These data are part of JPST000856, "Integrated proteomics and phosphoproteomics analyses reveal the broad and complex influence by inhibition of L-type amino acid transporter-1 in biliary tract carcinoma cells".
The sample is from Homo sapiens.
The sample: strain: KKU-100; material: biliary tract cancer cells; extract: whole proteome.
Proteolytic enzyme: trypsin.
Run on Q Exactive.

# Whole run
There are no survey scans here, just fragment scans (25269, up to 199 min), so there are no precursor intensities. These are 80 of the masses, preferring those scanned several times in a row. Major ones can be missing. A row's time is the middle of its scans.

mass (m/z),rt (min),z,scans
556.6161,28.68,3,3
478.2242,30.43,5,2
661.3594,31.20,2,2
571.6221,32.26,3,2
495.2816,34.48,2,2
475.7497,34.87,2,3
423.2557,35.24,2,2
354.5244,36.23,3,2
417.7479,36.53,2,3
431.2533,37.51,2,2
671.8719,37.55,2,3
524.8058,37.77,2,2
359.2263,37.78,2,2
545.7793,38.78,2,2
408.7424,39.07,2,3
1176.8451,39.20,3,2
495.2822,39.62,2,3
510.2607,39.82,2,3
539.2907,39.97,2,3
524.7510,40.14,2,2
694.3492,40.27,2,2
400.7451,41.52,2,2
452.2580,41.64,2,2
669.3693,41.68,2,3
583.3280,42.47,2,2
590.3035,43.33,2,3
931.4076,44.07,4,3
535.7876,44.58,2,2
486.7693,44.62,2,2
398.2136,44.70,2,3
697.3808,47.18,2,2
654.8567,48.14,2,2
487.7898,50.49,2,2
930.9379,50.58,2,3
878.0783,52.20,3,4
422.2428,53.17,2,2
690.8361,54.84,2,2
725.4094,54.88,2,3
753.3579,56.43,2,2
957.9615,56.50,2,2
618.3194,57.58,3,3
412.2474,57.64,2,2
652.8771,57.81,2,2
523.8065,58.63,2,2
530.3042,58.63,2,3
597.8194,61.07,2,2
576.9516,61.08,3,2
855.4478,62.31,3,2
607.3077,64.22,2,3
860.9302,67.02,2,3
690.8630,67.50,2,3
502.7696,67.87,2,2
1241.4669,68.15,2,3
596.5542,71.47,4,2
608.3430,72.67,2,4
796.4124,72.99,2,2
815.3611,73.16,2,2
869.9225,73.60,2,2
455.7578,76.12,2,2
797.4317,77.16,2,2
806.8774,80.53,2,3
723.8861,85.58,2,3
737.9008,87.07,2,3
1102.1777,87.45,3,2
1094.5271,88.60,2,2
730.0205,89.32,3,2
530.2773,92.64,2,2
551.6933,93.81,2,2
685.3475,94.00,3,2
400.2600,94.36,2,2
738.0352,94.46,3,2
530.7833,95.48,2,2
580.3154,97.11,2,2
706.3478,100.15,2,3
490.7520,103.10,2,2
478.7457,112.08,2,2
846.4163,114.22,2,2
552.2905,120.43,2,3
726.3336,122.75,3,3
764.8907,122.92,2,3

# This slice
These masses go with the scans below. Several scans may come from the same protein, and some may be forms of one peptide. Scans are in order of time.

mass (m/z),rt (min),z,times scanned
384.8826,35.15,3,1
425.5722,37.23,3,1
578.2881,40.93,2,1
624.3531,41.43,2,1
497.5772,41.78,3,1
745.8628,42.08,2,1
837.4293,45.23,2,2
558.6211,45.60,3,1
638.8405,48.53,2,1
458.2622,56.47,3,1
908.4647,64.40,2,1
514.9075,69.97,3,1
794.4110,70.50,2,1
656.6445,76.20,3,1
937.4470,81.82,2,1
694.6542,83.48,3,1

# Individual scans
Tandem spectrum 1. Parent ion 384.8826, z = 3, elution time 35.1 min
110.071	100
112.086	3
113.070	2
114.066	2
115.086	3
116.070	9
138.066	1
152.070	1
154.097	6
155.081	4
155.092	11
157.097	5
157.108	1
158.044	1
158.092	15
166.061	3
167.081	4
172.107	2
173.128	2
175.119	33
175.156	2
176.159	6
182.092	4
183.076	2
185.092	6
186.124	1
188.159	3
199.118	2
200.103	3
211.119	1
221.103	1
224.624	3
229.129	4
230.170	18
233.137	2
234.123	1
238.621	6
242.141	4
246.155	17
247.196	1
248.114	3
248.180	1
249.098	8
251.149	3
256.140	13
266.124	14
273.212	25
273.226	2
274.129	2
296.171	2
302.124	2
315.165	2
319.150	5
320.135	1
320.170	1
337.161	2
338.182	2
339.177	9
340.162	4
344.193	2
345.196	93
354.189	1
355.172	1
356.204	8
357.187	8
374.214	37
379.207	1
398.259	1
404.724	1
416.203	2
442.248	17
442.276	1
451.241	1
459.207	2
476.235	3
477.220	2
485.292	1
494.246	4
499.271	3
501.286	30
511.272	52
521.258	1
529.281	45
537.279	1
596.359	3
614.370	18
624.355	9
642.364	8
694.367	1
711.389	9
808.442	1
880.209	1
What each peak is:
175.12,y1+
246.16,y2+
374.21,y3+
511.27,y4+
256.14,y4++
624.36,y5+
711.39,y6+
808.44,y7+
404.72,y7++
345.20,b1+
442.25,b2+
529.28,b3+
642.36,b4+
157.11,y1-H2O+
158.09,y1-NH3+
229.13,y2-NH3+
356.20,y3-H2O+
357.19,y3-NH3+
494.25,y4-NH3+
694.37,y6-NH3+
501.29,a3+
614.37,a4+
379.21,prec-NH3+++
157.10,internal-PS-CO
167.08,internal-PS-H2O
172.11,internal-QA-CO
185.09,internal-PS
200.10,internal-QA
251.15,internal-IH
266.12,internal-HQ
320.17,internal-SIH-H2O
337.16,internal-HQA
338.18,internal-SIH
110.07,imm H
112.09,imm R-NH3
230.17,whole tag
Sequence: (tmt)-DPSIHQAR - very high, 99%

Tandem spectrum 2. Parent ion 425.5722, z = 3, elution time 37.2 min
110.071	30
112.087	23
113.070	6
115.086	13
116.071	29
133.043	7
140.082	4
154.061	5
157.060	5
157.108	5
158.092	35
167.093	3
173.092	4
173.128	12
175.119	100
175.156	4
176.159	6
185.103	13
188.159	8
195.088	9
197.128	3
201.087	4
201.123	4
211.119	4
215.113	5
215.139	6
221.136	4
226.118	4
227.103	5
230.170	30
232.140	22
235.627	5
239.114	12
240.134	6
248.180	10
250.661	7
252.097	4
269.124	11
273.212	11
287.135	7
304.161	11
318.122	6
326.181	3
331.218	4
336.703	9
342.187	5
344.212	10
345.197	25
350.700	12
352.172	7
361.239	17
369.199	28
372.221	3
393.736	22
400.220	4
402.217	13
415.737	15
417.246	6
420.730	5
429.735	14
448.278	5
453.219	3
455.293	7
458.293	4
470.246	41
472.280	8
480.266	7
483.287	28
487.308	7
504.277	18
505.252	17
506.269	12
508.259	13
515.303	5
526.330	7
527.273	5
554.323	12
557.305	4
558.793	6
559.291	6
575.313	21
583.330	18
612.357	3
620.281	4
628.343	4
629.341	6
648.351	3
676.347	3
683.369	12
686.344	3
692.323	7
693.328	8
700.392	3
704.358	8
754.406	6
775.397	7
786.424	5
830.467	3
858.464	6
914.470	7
What each peak is:
175.12,y1+
304.16,y2+
417.25,y3+
504.28,y4+
575.31,y5+
704.36,y6+
775.40,y7+
344.21,b1+
250.66,b2++
700.39,b4+
350.70,b4++
858.46,b6+
429.74,b6++
157.11,y1-H2O+
158.09,y1-NH3+
287.14,y2-NH3+
400.22,y3-NH3+
557.31,y5-H2O+
686.34,y6-H2O+
914.47,y8-NH3+
483.29,b2-NH3+
554.32,b3-NH3+
683.37,b4-NH3+
342.19,b4-NH3++
754.41,b5-NH3+
420.73,b6-H2O++
830.47,a6+
112.09,imm R-NH3
230.17,whole tag
Sequence: (tmt)-NRAEASLER - very high, 99%

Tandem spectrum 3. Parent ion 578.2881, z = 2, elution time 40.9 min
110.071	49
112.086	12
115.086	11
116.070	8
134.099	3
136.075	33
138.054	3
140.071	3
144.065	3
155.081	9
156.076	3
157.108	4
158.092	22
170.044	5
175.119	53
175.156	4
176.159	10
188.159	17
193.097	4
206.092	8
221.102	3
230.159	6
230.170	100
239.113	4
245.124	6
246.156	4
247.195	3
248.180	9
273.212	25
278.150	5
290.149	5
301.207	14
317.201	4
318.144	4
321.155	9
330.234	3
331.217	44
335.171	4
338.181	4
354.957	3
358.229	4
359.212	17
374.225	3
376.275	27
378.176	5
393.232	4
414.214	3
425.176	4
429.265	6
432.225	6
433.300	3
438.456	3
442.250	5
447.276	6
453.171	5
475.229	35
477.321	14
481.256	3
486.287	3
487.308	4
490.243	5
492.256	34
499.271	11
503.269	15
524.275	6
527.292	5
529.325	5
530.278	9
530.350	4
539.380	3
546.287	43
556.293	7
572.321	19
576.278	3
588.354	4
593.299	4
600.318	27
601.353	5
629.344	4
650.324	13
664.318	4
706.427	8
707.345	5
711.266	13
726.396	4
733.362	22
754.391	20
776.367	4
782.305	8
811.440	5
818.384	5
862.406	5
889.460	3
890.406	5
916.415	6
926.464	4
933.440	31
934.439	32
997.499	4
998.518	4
What each peak is:
175.12,y1+
338.18,y2+
492.26,y4+
593.30,y5+
650.32,y6+
359.21,b1+
664.32,b4+
818.38,b6+
157.11,y1-H2O+
158.09,y1-NH3+
321.16,y2-NH3+
378.18,y3-NH3+
475.23,y4-NH3+
576.28,y5-NH3+
733.36,y7-CH4SO+
442.25,b2-CH4SO+
499.27,b3-CH4SO+
600.32,b4-CH4SO+
754.39,b6-CH4SO+
331.22,a1+
546.29,prec-CH4SO++
318.14,internal-PGY
112.09,imm R-NH3
136.08,imm Y
230.17,whole tag
Sequence: (tmt)-EM(ox)GTPGYR - very high, 99%

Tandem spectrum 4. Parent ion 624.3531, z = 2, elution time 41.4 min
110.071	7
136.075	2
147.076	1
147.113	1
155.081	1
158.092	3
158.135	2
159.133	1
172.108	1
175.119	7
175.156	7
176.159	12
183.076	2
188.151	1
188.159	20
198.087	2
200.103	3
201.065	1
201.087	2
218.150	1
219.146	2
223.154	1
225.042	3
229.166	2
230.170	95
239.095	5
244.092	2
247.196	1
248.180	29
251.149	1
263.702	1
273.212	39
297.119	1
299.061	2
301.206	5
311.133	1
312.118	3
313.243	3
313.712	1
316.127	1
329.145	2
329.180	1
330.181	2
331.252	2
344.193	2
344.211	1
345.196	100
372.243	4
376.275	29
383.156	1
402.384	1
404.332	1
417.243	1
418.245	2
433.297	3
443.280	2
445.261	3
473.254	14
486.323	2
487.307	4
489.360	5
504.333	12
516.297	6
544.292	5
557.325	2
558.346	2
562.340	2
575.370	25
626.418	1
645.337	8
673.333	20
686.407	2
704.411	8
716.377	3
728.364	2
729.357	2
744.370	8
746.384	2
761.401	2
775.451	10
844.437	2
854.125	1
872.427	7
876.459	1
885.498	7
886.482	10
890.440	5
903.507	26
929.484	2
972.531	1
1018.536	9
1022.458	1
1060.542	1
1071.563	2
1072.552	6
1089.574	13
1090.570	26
What each peak is:
376.28,y1+
504.33,y2+
575.37,y3+
704.41,y4+
775.45,y5+
903.51,y6+
345.20,b1+
473.25,b2+
544.29,b3+
673.33,b4+
744.37,b5+
872.43,b6+
486.32,y2-H2O+
487.31,y2-NH3+
558.35,y3-NH3+
686.41,y4-H2O+
344.19,y4-NH3++
885.50,y6-H2O+
886.48,y6-NH3+
445.26,a2+
516.30,a3+
645.34,a4+
716.38,a5+
844.44,a6+
172.11,internal-QA-CO
183.08,internal-AE-H2O
200.10,internal-QA
201.09,internal-AE
311.13,internal-QAE-H2O
329.15,internal-QAE
230.17,whole tag
Sequence: (tmt)-N(deam)QAEAQK(tmt) - very high, 99%

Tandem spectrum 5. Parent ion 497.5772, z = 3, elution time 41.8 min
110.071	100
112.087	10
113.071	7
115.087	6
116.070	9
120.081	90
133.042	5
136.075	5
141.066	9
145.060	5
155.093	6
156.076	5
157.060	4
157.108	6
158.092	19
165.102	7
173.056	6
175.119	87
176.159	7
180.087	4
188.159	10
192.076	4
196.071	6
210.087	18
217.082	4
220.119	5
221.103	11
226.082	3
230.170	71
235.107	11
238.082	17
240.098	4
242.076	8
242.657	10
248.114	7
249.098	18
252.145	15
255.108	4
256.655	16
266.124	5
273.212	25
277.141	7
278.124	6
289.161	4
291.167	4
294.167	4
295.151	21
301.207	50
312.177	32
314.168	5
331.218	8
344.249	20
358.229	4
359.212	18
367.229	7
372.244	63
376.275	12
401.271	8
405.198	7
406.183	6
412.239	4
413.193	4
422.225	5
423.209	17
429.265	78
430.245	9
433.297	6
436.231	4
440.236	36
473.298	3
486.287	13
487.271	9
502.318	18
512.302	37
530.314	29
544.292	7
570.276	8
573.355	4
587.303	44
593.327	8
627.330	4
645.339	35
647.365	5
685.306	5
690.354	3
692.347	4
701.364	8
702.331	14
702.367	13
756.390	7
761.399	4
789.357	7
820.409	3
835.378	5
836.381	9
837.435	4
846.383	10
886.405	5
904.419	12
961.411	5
What each peak is:
175.12,y1+
312.18,y2+
440.24,y3+
587.30,y4+
702.33,y5+
789.36,y6+
846.38,y7+
961.41,y8+
301.21,b1+
372.24,b2+
429.27,b3+
530.31,b4+
645.34,b5+
702.37,b6+
904.42,b8+
157.11,y1-H2O+
158.09,y1-NH3+
294.17,y2-H2O+
295.15,y2-NH3+
422.23,y3-H2O+
423.21,y3-NH3+
570.28,y4-NH3+
685.31,y5-NH3+
512.30,b4-H2O+
627.33,b5-H2O+
886.41,b8-H2O+
273.21,a1+
344.25,a2+
401.27,a3+
502.32,a4+
145.06,internal-GS
173.06,internal-DG
217.08,internal-TD
266.12,internal-QH
413.19,internal-FQH
110.07,imm H
112.09,imm R-NH3
120.08,imm F
230.17,whole tag
Sequence: (tmt)-AAGTDGSDFQHR - very high, 99%

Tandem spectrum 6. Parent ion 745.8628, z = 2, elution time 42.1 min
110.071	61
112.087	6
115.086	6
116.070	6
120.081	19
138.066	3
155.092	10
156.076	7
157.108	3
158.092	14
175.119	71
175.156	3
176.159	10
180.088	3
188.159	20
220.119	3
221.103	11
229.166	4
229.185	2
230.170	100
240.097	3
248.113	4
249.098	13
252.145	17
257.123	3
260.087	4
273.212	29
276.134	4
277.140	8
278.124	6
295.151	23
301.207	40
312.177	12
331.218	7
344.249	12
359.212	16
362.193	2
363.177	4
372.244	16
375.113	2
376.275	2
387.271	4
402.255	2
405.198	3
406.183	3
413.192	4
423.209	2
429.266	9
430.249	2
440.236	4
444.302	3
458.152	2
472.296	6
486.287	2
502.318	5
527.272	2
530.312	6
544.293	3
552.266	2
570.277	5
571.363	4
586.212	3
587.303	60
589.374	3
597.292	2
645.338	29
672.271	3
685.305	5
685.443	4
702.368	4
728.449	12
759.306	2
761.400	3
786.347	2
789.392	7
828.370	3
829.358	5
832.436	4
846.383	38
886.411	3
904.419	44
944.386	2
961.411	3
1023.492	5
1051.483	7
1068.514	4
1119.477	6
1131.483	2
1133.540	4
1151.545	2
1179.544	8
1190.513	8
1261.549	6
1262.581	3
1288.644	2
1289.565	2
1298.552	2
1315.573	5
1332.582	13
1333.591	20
Same neutral mass as scan 5, in a different charge state and at about the same time. The peaks in common include scan 5's b5+, b8+, y1+, y2+, y3+, y4+, y7+ and y8+.
What each peak is:
175.12,y1+
312.18,y2+
440.24,y3+
587.30,y4+
846.38,y7+
961.41,y8+
1119.48,y10+
1190.51,y11+
301.21,b1+
372.24,b2+
429.27,b3+
530.31,b4+
645.34,b5+
789.39,b7+
904.42,b8+
1051.48,b9+
1179.54,b10+
157.11,y1-H2O+
158.09,y1-NH3+
295.15,y2-NH3+
423.21,y3-NH3+
570.28,y4-NH3+
685.31,y5-NH3+
828.37,y7-H2O+
829.36,y7-NH3+
944.39,y8-NH3+
886.41,b8-H2O+
273.21,a1+
344.25,a2+
502.32,a4+
761.40,a7+
1023.49,a9+
1151.55,a10+
260.09,internal-DGS
276.13,internal-FQ
375.11,internal-DGSD
413.19,internal-FQH
110.07,imm H
112.09,imm R-NH3
120.08,imm F
230.17,whole tag
Sequence: (tmt)-AAGTDGSDFQHR - very high, 99%

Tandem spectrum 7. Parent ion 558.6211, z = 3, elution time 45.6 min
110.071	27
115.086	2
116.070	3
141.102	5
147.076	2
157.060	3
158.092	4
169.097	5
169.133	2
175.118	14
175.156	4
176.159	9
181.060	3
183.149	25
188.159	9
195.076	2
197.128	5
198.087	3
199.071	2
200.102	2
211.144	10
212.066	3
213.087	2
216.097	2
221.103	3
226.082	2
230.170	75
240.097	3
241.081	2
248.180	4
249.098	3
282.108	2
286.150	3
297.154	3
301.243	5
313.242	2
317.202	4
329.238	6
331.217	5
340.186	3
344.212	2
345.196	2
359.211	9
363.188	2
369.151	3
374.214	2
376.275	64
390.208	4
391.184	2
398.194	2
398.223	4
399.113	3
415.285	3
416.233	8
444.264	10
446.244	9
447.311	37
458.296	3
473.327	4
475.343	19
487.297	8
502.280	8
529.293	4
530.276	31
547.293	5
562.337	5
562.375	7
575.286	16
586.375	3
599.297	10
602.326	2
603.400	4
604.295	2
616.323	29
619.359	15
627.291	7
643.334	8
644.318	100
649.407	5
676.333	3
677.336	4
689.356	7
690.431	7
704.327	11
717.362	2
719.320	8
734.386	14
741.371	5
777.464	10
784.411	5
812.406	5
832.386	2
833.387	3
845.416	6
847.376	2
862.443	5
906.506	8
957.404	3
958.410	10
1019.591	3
What each peak is:
376.28,y1+
447.31,y2+
562.34,y3+
619.36,y4+
862.44,y6+
359.21,b1+
416.23,b2+
530.28,b3+
644.32,b4+
741.37,b5+
812.41,b6+
845.42,y6-NH3+
398.22,b2-H2O+
627.29,b4-NH3+
331.22,a1+
502.28,a3+
616.32,a4+
784.41,a6+
230.17,whole tag
Sequence: (tmt)-EGNNPAENGDAK(tmt) - very high, 99%

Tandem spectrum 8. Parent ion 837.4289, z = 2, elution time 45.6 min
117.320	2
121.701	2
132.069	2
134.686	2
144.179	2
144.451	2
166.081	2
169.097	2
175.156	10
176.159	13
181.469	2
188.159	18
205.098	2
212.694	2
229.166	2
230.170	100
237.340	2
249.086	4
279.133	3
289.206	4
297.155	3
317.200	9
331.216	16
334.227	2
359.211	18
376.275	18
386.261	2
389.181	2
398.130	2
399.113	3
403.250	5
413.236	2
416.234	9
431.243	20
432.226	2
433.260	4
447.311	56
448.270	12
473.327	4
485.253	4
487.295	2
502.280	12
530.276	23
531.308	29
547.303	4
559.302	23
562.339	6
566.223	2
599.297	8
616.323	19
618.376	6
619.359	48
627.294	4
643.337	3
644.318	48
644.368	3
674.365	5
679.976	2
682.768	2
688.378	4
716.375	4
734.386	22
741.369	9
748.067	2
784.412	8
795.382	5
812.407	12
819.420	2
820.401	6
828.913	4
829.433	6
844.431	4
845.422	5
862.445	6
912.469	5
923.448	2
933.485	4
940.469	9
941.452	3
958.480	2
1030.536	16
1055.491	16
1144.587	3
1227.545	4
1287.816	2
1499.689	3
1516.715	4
Same neutral mass as scan 7, in a different charge state and at about the same time. Shared peaks include that scan's b4+, b5+, b6+, y1+, y2+, y3+, y4+ and y6+.
What each peak is:
376.28,y1+
447.31,y2+
562.34,y3+
619.36,y4+
862.45,y6+
933.49,y7+
1030.54,y8+
1144.59,y9+
359.21,b1+
416.23,b2+
530.28,b3+
644.32,b4+
741.37,b5+
812.41,b6+
941.45,b7+
1055.49,b8+
1227.55,b10+
716.38,y5-NH3+
844.43,y6-H2O+
845.42,y6-NH3+
627.29,b4-NH3+
795.38,b6-NH3+
923.45,b7-H2O+
331.22,a1+
502.28,a3+
616.32,a4+
784.41,a6+
828.91,prec-NH3++
169.10,internal-PA
230.17,whole tag
Sequence: (tmt)-EGNNPAENGDAK(tmt) - very high, 99%

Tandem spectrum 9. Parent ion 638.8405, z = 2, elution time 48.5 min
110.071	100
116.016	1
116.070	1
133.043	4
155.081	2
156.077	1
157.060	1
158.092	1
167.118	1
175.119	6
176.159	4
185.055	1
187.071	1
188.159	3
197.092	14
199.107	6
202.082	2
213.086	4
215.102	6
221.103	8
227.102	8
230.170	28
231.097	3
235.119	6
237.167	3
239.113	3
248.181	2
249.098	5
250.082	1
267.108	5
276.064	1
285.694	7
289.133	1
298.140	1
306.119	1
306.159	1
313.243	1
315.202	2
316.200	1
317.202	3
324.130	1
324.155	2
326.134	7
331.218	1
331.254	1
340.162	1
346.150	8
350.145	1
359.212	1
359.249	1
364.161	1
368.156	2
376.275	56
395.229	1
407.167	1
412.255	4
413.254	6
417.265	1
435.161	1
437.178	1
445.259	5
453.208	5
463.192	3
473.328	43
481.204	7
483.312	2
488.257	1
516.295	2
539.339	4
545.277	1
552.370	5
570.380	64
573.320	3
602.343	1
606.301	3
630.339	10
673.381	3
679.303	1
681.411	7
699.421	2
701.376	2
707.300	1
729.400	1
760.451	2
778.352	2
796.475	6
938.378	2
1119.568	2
What each peak is:
376.28,y1+
473.33,y2+
570.38,y3+
699.42,y4+
796.48,y5+
215.10,b2+
481.20,b4+
707.30,b6+
359.25,y1-NH3+
552.37,y3-H2O+
681.41,y4-H2O+
197.09,b2-H2O+
326.13,b3-H2O+
463.19,b4-H2O+
453.21,a4+
679.30,a6+
199.11,internal-PE-CO
213.09,internal-TE-H2O
227.10,internal-PE
231.10,internal-TE
235.12,internal-HP
239.11,internal-EH-CO
249.10,internal-EH-H2O
267.11,internal-EH
324.16,internal-PEP
346.15,internal-EHP-H2O
350.15,internal-TEH-H2O
364.16,internal-EHP
368.16,internal-TEH
110.07,imm H
230.17,whole tag
Sequence: (ac)-ATEHPEPPK(tmt) - very high, 99%

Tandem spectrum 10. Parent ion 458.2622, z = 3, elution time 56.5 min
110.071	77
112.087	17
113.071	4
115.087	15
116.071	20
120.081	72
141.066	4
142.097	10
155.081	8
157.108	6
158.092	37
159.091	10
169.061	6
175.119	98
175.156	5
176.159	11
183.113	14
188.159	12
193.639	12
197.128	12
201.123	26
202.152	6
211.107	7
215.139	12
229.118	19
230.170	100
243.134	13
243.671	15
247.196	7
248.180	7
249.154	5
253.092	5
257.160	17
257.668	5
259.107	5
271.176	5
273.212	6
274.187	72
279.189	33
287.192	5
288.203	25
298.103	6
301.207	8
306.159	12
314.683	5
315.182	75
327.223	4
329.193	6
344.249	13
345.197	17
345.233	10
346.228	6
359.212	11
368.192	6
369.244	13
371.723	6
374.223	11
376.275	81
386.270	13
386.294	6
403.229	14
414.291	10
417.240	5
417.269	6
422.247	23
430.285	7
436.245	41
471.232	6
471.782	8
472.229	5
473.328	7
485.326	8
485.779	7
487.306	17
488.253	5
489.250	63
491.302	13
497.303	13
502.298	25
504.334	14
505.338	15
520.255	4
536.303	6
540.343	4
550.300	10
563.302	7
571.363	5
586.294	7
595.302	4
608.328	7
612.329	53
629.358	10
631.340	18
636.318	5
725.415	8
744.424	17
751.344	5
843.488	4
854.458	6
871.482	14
What each peak is:
175.12,y1+
274.19,y2+
403.23,y3+
502.30,y4+
631.34,y5+
744.42,y6+
386.27,b1+
193.64,b1++
257.67,b2++
629.36,b3+
315.18,b3++
371.72,b4++
871.48,b5+
436.25,b5++
485.78,b6++
550.30,b7++
157.11,y1-H2O+
158.09,y1-NH3+
257.16,y2-NH3+
497.30,b2-NH3+
249.15,b2-NH3++
612.33,b3-NH3+
725.42,b4-NH3+
854.46,b5-NH3+
843.49,a5+
112.09,imm R-NH3
230.17,whole tag
Sequence: (tmt)-RQDLEVEVR - very high, 99%

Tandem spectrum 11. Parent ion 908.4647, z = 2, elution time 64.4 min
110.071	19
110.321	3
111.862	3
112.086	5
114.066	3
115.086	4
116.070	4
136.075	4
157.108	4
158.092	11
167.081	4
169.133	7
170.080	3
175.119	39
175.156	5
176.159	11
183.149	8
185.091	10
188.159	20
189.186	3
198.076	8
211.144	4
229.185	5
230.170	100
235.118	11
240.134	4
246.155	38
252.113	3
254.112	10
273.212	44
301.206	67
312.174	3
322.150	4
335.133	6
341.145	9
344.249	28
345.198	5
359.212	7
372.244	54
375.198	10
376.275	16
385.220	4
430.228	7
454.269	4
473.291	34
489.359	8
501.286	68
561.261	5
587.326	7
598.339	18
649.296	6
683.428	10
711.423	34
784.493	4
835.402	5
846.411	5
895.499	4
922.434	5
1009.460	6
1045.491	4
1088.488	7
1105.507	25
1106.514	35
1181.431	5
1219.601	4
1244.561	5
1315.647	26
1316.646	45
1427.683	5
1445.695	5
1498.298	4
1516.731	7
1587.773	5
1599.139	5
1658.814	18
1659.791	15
What each peak is:
175.12,y1+
246.16,y2+
375.20,y3+
561.26,y5+
1105.51,y11+
1315.65,y13+
301.21,b1+
372.24,b2+
501.29,b3+
598.34,b4+
711.42,b5+
895.50,b7+
157.11,y1-H2O+
158.09,y1-NH3+
1088.49,y11-NH3+
273.21,a1+
344.25,a2+
473.29,a3+
683.43,a5+
167.08,internal-PS-H2O
183.15,internal-PL-CO
185.09,internal-PS
211.14,internal-PL
112.09,imm R-NH3
230.17,whole tag
Sequence: (tmt)-AAEPLPSSSVSGEEAR - very high, 99%

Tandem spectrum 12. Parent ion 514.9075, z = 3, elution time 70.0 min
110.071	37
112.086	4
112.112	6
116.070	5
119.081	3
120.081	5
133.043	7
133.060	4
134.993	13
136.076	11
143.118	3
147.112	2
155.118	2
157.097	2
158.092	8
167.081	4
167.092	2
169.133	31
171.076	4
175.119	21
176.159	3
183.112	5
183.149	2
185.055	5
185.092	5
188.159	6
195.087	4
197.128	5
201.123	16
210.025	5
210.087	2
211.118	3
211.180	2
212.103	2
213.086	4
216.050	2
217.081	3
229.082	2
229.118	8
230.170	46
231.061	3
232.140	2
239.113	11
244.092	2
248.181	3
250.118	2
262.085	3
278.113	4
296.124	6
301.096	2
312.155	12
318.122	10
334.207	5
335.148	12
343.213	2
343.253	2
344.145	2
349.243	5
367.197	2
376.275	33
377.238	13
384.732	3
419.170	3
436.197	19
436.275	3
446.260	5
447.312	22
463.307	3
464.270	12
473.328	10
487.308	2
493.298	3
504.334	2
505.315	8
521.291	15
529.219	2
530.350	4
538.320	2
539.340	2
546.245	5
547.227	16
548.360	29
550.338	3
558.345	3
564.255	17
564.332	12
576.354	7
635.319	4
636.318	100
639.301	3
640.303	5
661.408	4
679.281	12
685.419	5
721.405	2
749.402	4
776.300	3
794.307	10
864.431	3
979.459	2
What each peak is:
175.12,y1+
335.15,y2+
436.20,y3+
564.26,y4+
679.28,y5+
794.31,y6+
377.24,b1+
464.27,b2+
521.29,b3+
636.32,b4+
749.40,b5+
864.43,b6+
979.46,b7+
158.09,y1-NH3+
318.12,y2-NH3+
419.17,y3-NH3+
210.09,y3-NH3++
546.25,y4-H2O+
547.23,y4-NH3+
776.30,y6-H2O+
446.26,b2-H2O+
349.24,a1+
436.28,a2+
493.30,a3+
721.41,a5+
344.15,internal-DLD
112.09,imm R-NH3
120.08,imm F
133.04,imm C(cam)
230.17,whole tag
Sequence: (tmt)-FSGDLDDQTC(cam)R - very high, 99%

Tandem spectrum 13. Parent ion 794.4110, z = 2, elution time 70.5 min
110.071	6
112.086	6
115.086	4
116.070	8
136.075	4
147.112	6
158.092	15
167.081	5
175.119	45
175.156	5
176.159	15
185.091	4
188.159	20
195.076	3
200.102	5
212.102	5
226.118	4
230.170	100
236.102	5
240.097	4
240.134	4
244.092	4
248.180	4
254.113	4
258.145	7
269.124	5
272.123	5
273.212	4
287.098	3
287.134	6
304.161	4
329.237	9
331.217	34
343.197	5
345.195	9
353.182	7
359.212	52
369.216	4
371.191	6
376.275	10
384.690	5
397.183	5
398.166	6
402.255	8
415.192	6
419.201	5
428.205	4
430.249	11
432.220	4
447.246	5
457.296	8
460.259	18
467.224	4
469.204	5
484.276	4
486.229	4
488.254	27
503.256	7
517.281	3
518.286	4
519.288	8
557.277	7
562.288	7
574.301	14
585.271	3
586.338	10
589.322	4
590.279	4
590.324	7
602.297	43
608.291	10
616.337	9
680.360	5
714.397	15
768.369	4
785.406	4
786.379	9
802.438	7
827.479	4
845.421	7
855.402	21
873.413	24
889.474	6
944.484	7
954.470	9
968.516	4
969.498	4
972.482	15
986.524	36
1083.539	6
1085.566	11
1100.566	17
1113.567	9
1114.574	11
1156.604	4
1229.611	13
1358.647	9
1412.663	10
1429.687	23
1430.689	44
What each peak is:
175.12,y1+
304.16,y2+
432.22,y3+
503.26,y4+
616.34,y5+
802.44,y7+
889.47,y8+
986.52,y9+
1100.57,y10+
1229.61,y11+
359.21,b1+
488.25,b2+
602.30,b3+
786.38,b5+
873.41,b6+
972.48,b7+
1085.57,b8+
1156.60,b9+
158.09,y1-NH3+
287.13,y2-NH3+
415.19,y3-NH3+
486.23,y4-NH3+
968.52,y9-H2O+
969.50,y9-NH3+
1083.54,y10-NH3+
585.27,b3-NH3+
768.37,b5-H2O+
855.40,b6-H2O+
954.47,b7-H2O+
331.22,a1+
460.26,a2+
574.30,a3+
845.42,a6+
944.48,a7+
785.41,prec-H2O++
167.08,internal-PS-H2O
185.09,internal-PS
200.10,internal-AQ
212.10,internal-NP
244.09,internal-EN
254.11,internal-PSS-H2O
272.12,internal-PSS
371.19,internal-PSSV
484.28,internal-PSSVL
112.09,imm R-NH3
230.17,whole tag
Sequence: (tmt)-EENPSSVLAQER - very high, 99%

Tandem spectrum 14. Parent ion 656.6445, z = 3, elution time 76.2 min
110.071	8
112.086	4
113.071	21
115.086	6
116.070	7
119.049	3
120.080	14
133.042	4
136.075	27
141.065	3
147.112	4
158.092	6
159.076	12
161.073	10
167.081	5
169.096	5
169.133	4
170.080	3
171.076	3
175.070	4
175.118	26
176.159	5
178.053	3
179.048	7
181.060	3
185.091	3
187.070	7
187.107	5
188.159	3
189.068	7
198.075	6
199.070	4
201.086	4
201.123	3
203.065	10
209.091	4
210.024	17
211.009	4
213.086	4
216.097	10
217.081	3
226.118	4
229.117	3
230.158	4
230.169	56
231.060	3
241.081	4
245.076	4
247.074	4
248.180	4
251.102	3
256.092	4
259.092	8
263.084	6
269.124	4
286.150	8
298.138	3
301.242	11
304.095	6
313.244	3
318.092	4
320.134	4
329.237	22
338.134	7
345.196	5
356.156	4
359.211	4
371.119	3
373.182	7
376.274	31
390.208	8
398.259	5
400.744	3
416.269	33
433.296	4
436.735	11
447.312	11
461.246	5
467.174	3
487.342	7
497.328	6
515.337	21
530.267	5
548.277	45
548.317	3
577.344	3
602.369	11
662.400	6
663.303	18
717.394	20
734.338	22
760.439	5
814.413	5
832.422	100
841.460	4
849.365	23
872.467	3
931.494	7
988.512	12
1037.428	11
What each peak is:
175.12,y1+
390.21,y3+
461.25,y4+
548.28,y5+
663.30,y6+
734.34,y7+
849.37,y8+
1037.43,y10+
329.24,b1+
416.27,b2+
515.34,b3+
602.37,b4+
717.39,b5+
832.42,b6+
931.49,b7+
988.51,b8+
158.09,y1-NH3+
286.15,y2-NH3+
373.18,y3-NH3+
530.27,y5-H2O+
398.26,b2-H2O+
497.33,b3-H2O+
814.41,b6-H2O+
301.24,a1+
487.34,a3+
141.07,internal-SA-H2O
159.08,internal-SA
161.07,internal-GM-CO
169.10,internal-SV-H2O
175.07,internal-SD-CO
187.07,internal-DA
187.11,internal-SV
189.07,internal-GM
203.07,internal-SD
216.10,internal-SQ
231.06,internal-DD
247.07,internal-MD
304.10,internal-GMD
318.09,internal-SDD
112.09,imm R-NH3
230.17,whole tag
Sequence: (tmt)-VSVSDDVGMDADSASQR - very high, 99%

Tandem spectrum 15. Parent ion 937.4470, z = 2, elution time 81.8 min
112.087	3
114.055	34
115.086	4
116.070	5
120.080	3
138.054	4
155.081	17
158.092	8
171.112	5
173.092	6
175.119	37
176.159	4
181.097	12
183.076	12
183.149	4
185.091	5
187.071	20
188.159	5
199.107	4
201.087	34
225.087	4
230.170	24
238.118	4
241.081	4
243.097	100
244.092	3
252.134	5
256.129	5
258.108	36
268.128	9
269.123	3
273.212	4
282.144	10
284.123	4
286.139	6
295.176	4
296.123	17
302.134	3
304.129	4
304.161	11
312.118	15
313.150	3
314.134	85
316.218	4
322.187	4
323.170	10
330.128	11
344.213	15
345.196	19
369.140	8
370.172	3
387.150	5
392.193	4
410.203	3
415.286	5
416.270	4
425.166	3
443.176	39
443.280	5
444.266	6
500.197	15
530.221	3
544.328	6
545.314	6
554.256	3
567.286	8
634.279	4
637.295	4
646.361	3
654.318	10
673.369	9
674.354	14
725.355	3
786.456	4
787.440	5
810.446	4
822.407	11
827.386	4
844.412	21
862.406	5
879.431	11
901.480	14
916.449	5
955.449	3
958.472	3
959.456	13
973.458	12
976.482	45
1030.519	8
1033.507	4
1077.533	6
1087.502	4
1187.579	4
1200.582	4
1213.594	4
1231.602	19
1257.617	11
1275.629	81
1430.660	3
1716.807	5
What each peak is:
175.12,y1+
322.19,y2+
567.29,y5+
654.32,y6+
725.36,y7+
822.41,y8+
879.43,y9+
976.48,y10+
1077.53,y11+
1275.63,y13+
114.06,b1+
243.10,b2+
314.13,b3+
443.18,b4+
500.20,b5+
158.09,y1-NH3+
637.30,y6-NH3+
862.41,y9-NH3+
958.47,y10-H2O+
959.46,y10-NH3+
1257.62,y13-H2O+
225.09,b2-H2O+
296.12,b3-H2O+
425.17,b4-H2O+
286.14,a3+
155.08,internal-PG
171.11,internal-PT-CO
173.09,internal-EA-CO
181.10,internal-PT-H2O
183.08,internal-EA-H2O
187.07,internal-EG
199.11,internal-PT
201.09,internal-EA
238.12,internal-TPG-H2O
252.13,internal-PGP
256.13,internal-TPG
258.11,internal-AEG
312.12,internal-EAE-H2O
313.15,internal-GPAS
323.17,internal-PGPA
330.13,internal-EAE
387.15,internal-EAEG
410.20,internal-PGPAS
112.09,imm R-NH3
120.08,imm F
Sequence: (ac)-AEAEGVPTTPGPASGSTFR - very high, 99%

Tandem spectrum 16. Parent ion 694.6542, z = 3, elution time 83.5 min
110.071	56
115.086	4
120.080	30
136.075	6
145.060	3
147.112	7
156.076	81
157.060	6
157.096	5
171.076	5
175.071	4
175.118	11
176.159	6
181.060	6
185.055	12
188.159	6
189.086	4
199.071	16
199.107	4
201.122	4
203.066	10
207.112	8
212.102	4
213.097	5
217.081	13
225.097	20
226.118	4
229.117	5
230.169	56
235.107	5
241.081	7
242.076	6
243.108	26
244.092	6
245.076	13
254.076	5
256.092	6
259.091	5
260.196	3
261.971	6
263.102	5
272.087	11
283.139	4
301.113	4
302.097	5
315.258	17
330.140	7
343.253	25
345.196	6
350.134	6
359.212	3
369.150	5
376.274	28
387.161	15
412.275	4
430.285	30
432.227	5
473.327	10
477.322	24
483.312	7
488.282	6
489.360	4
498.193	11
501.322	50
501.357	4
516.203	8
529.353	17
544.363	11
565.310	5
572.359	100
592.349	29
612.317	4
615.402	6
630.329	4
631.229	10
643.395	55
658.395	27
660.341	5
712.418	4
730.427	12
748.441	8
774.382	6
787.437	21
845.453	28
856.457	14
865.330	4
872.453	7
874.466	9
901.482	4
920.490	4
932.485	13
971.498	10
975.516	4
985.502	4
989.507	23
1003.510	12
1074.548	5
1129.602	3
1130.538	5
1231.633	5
What each peak is:
156.08,y1+
243.11,y2+
330.14,y3+
387.16,y4+
516.20,y5+
631.23,y6+
865.33,y8+
343.25,b1+
430.29,b2+
501.32,b3+
572.36,b4+
643.40,b5+
730.43,b6+
845.45,b7+
932.49,b8+
989.51,b9+
225.10,y2-H2O+
369.15,y4-H2O+
498.19,y5-H2O+
412.28,b2-H2O+
483.31,b3-H2O+
712.42,b6-H2O+
971.50,b9-H2O+
315.26,a1+
473.33,a3+
544.36,a4+
615.40,a5+
145.06,internal-SG
157.06,internal-SS-H2O
157.10,internal-GV
175.07,internal-SS
185.06,internal-SD-H2O
189.09,internal-ES-CO
199.07,internal-ES-H2O
201.12,internal-VE-CO
203.07,internal-SD
207.11,internal-SF-CO
217.08,internal-ES
229.12,internal-VE
235.11,internal-SF
245.08,internal-DE
263.10,internal-FD
302.10,internal-DEG
350.13,internal-SFD
110.07,imm H
120.08,imm F
230.17,whole tag
Sequence: (tmt)-ISAAASDSGVESFDEGSSH - very high, 99%

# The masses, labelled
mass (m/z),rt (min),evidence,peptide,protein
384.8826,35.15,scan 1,(tmt)-DPSIHQAR,TTC1
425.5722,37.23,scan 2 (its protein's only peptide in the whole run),(tmt)-NRAEASLER,SAE1 (rests on one peptide)
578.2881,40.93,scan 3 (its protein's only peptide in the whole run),(tmt)-EM(ox)GTPGYR,RPL7L1 (rests on one peptide)
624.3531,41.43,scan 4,(tmt)-N(deam)QAEAQK(tmt),NECTIN2
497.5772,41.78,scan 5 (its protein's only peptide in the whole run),(tmt)-AAGTDGSDFQHR,JAGN1 (rests on one peptide)
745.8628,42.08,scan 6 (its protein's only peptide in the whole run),(tmt)-AAGTDGSDFQHR,JAGN1 (rests on one peptide)
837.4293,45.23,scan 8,(tmt)-EGNNPAENGDAK(tmt),HMGN2
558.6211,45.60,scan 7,(tmt)-EGNNPAENGDAK(tmt),HMGN2
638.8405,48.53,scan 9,(ac)-ATEHPEPPK(tmt),SF3B2
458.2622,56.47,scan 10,(tmt)-RQDLEVEVR,ESYT2
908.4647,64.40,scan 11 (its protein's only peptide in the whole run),(tmt)-AAEPLPSSSVSGEEAR,SETD1A (rests on one peptide)
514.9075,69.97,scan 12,(tmt)-FSGDLDDQTC(cam)R,SSB
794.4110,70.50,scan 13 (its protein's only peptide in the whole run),(tmt)-EENPSSVLAQER,NR3C1 (rests on one peptide)
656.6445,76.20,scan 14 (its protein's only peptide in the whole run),(tmt)-VSVSDDVGMDADSASQR,MED13 (rests on one peptide)
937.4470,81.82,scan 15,(ac)-AEAEGVPTTPGPASGSTFR,RETREG3
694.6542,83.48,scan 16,(tmt)-ISAAASDSGVESFDEGSSH,EPS8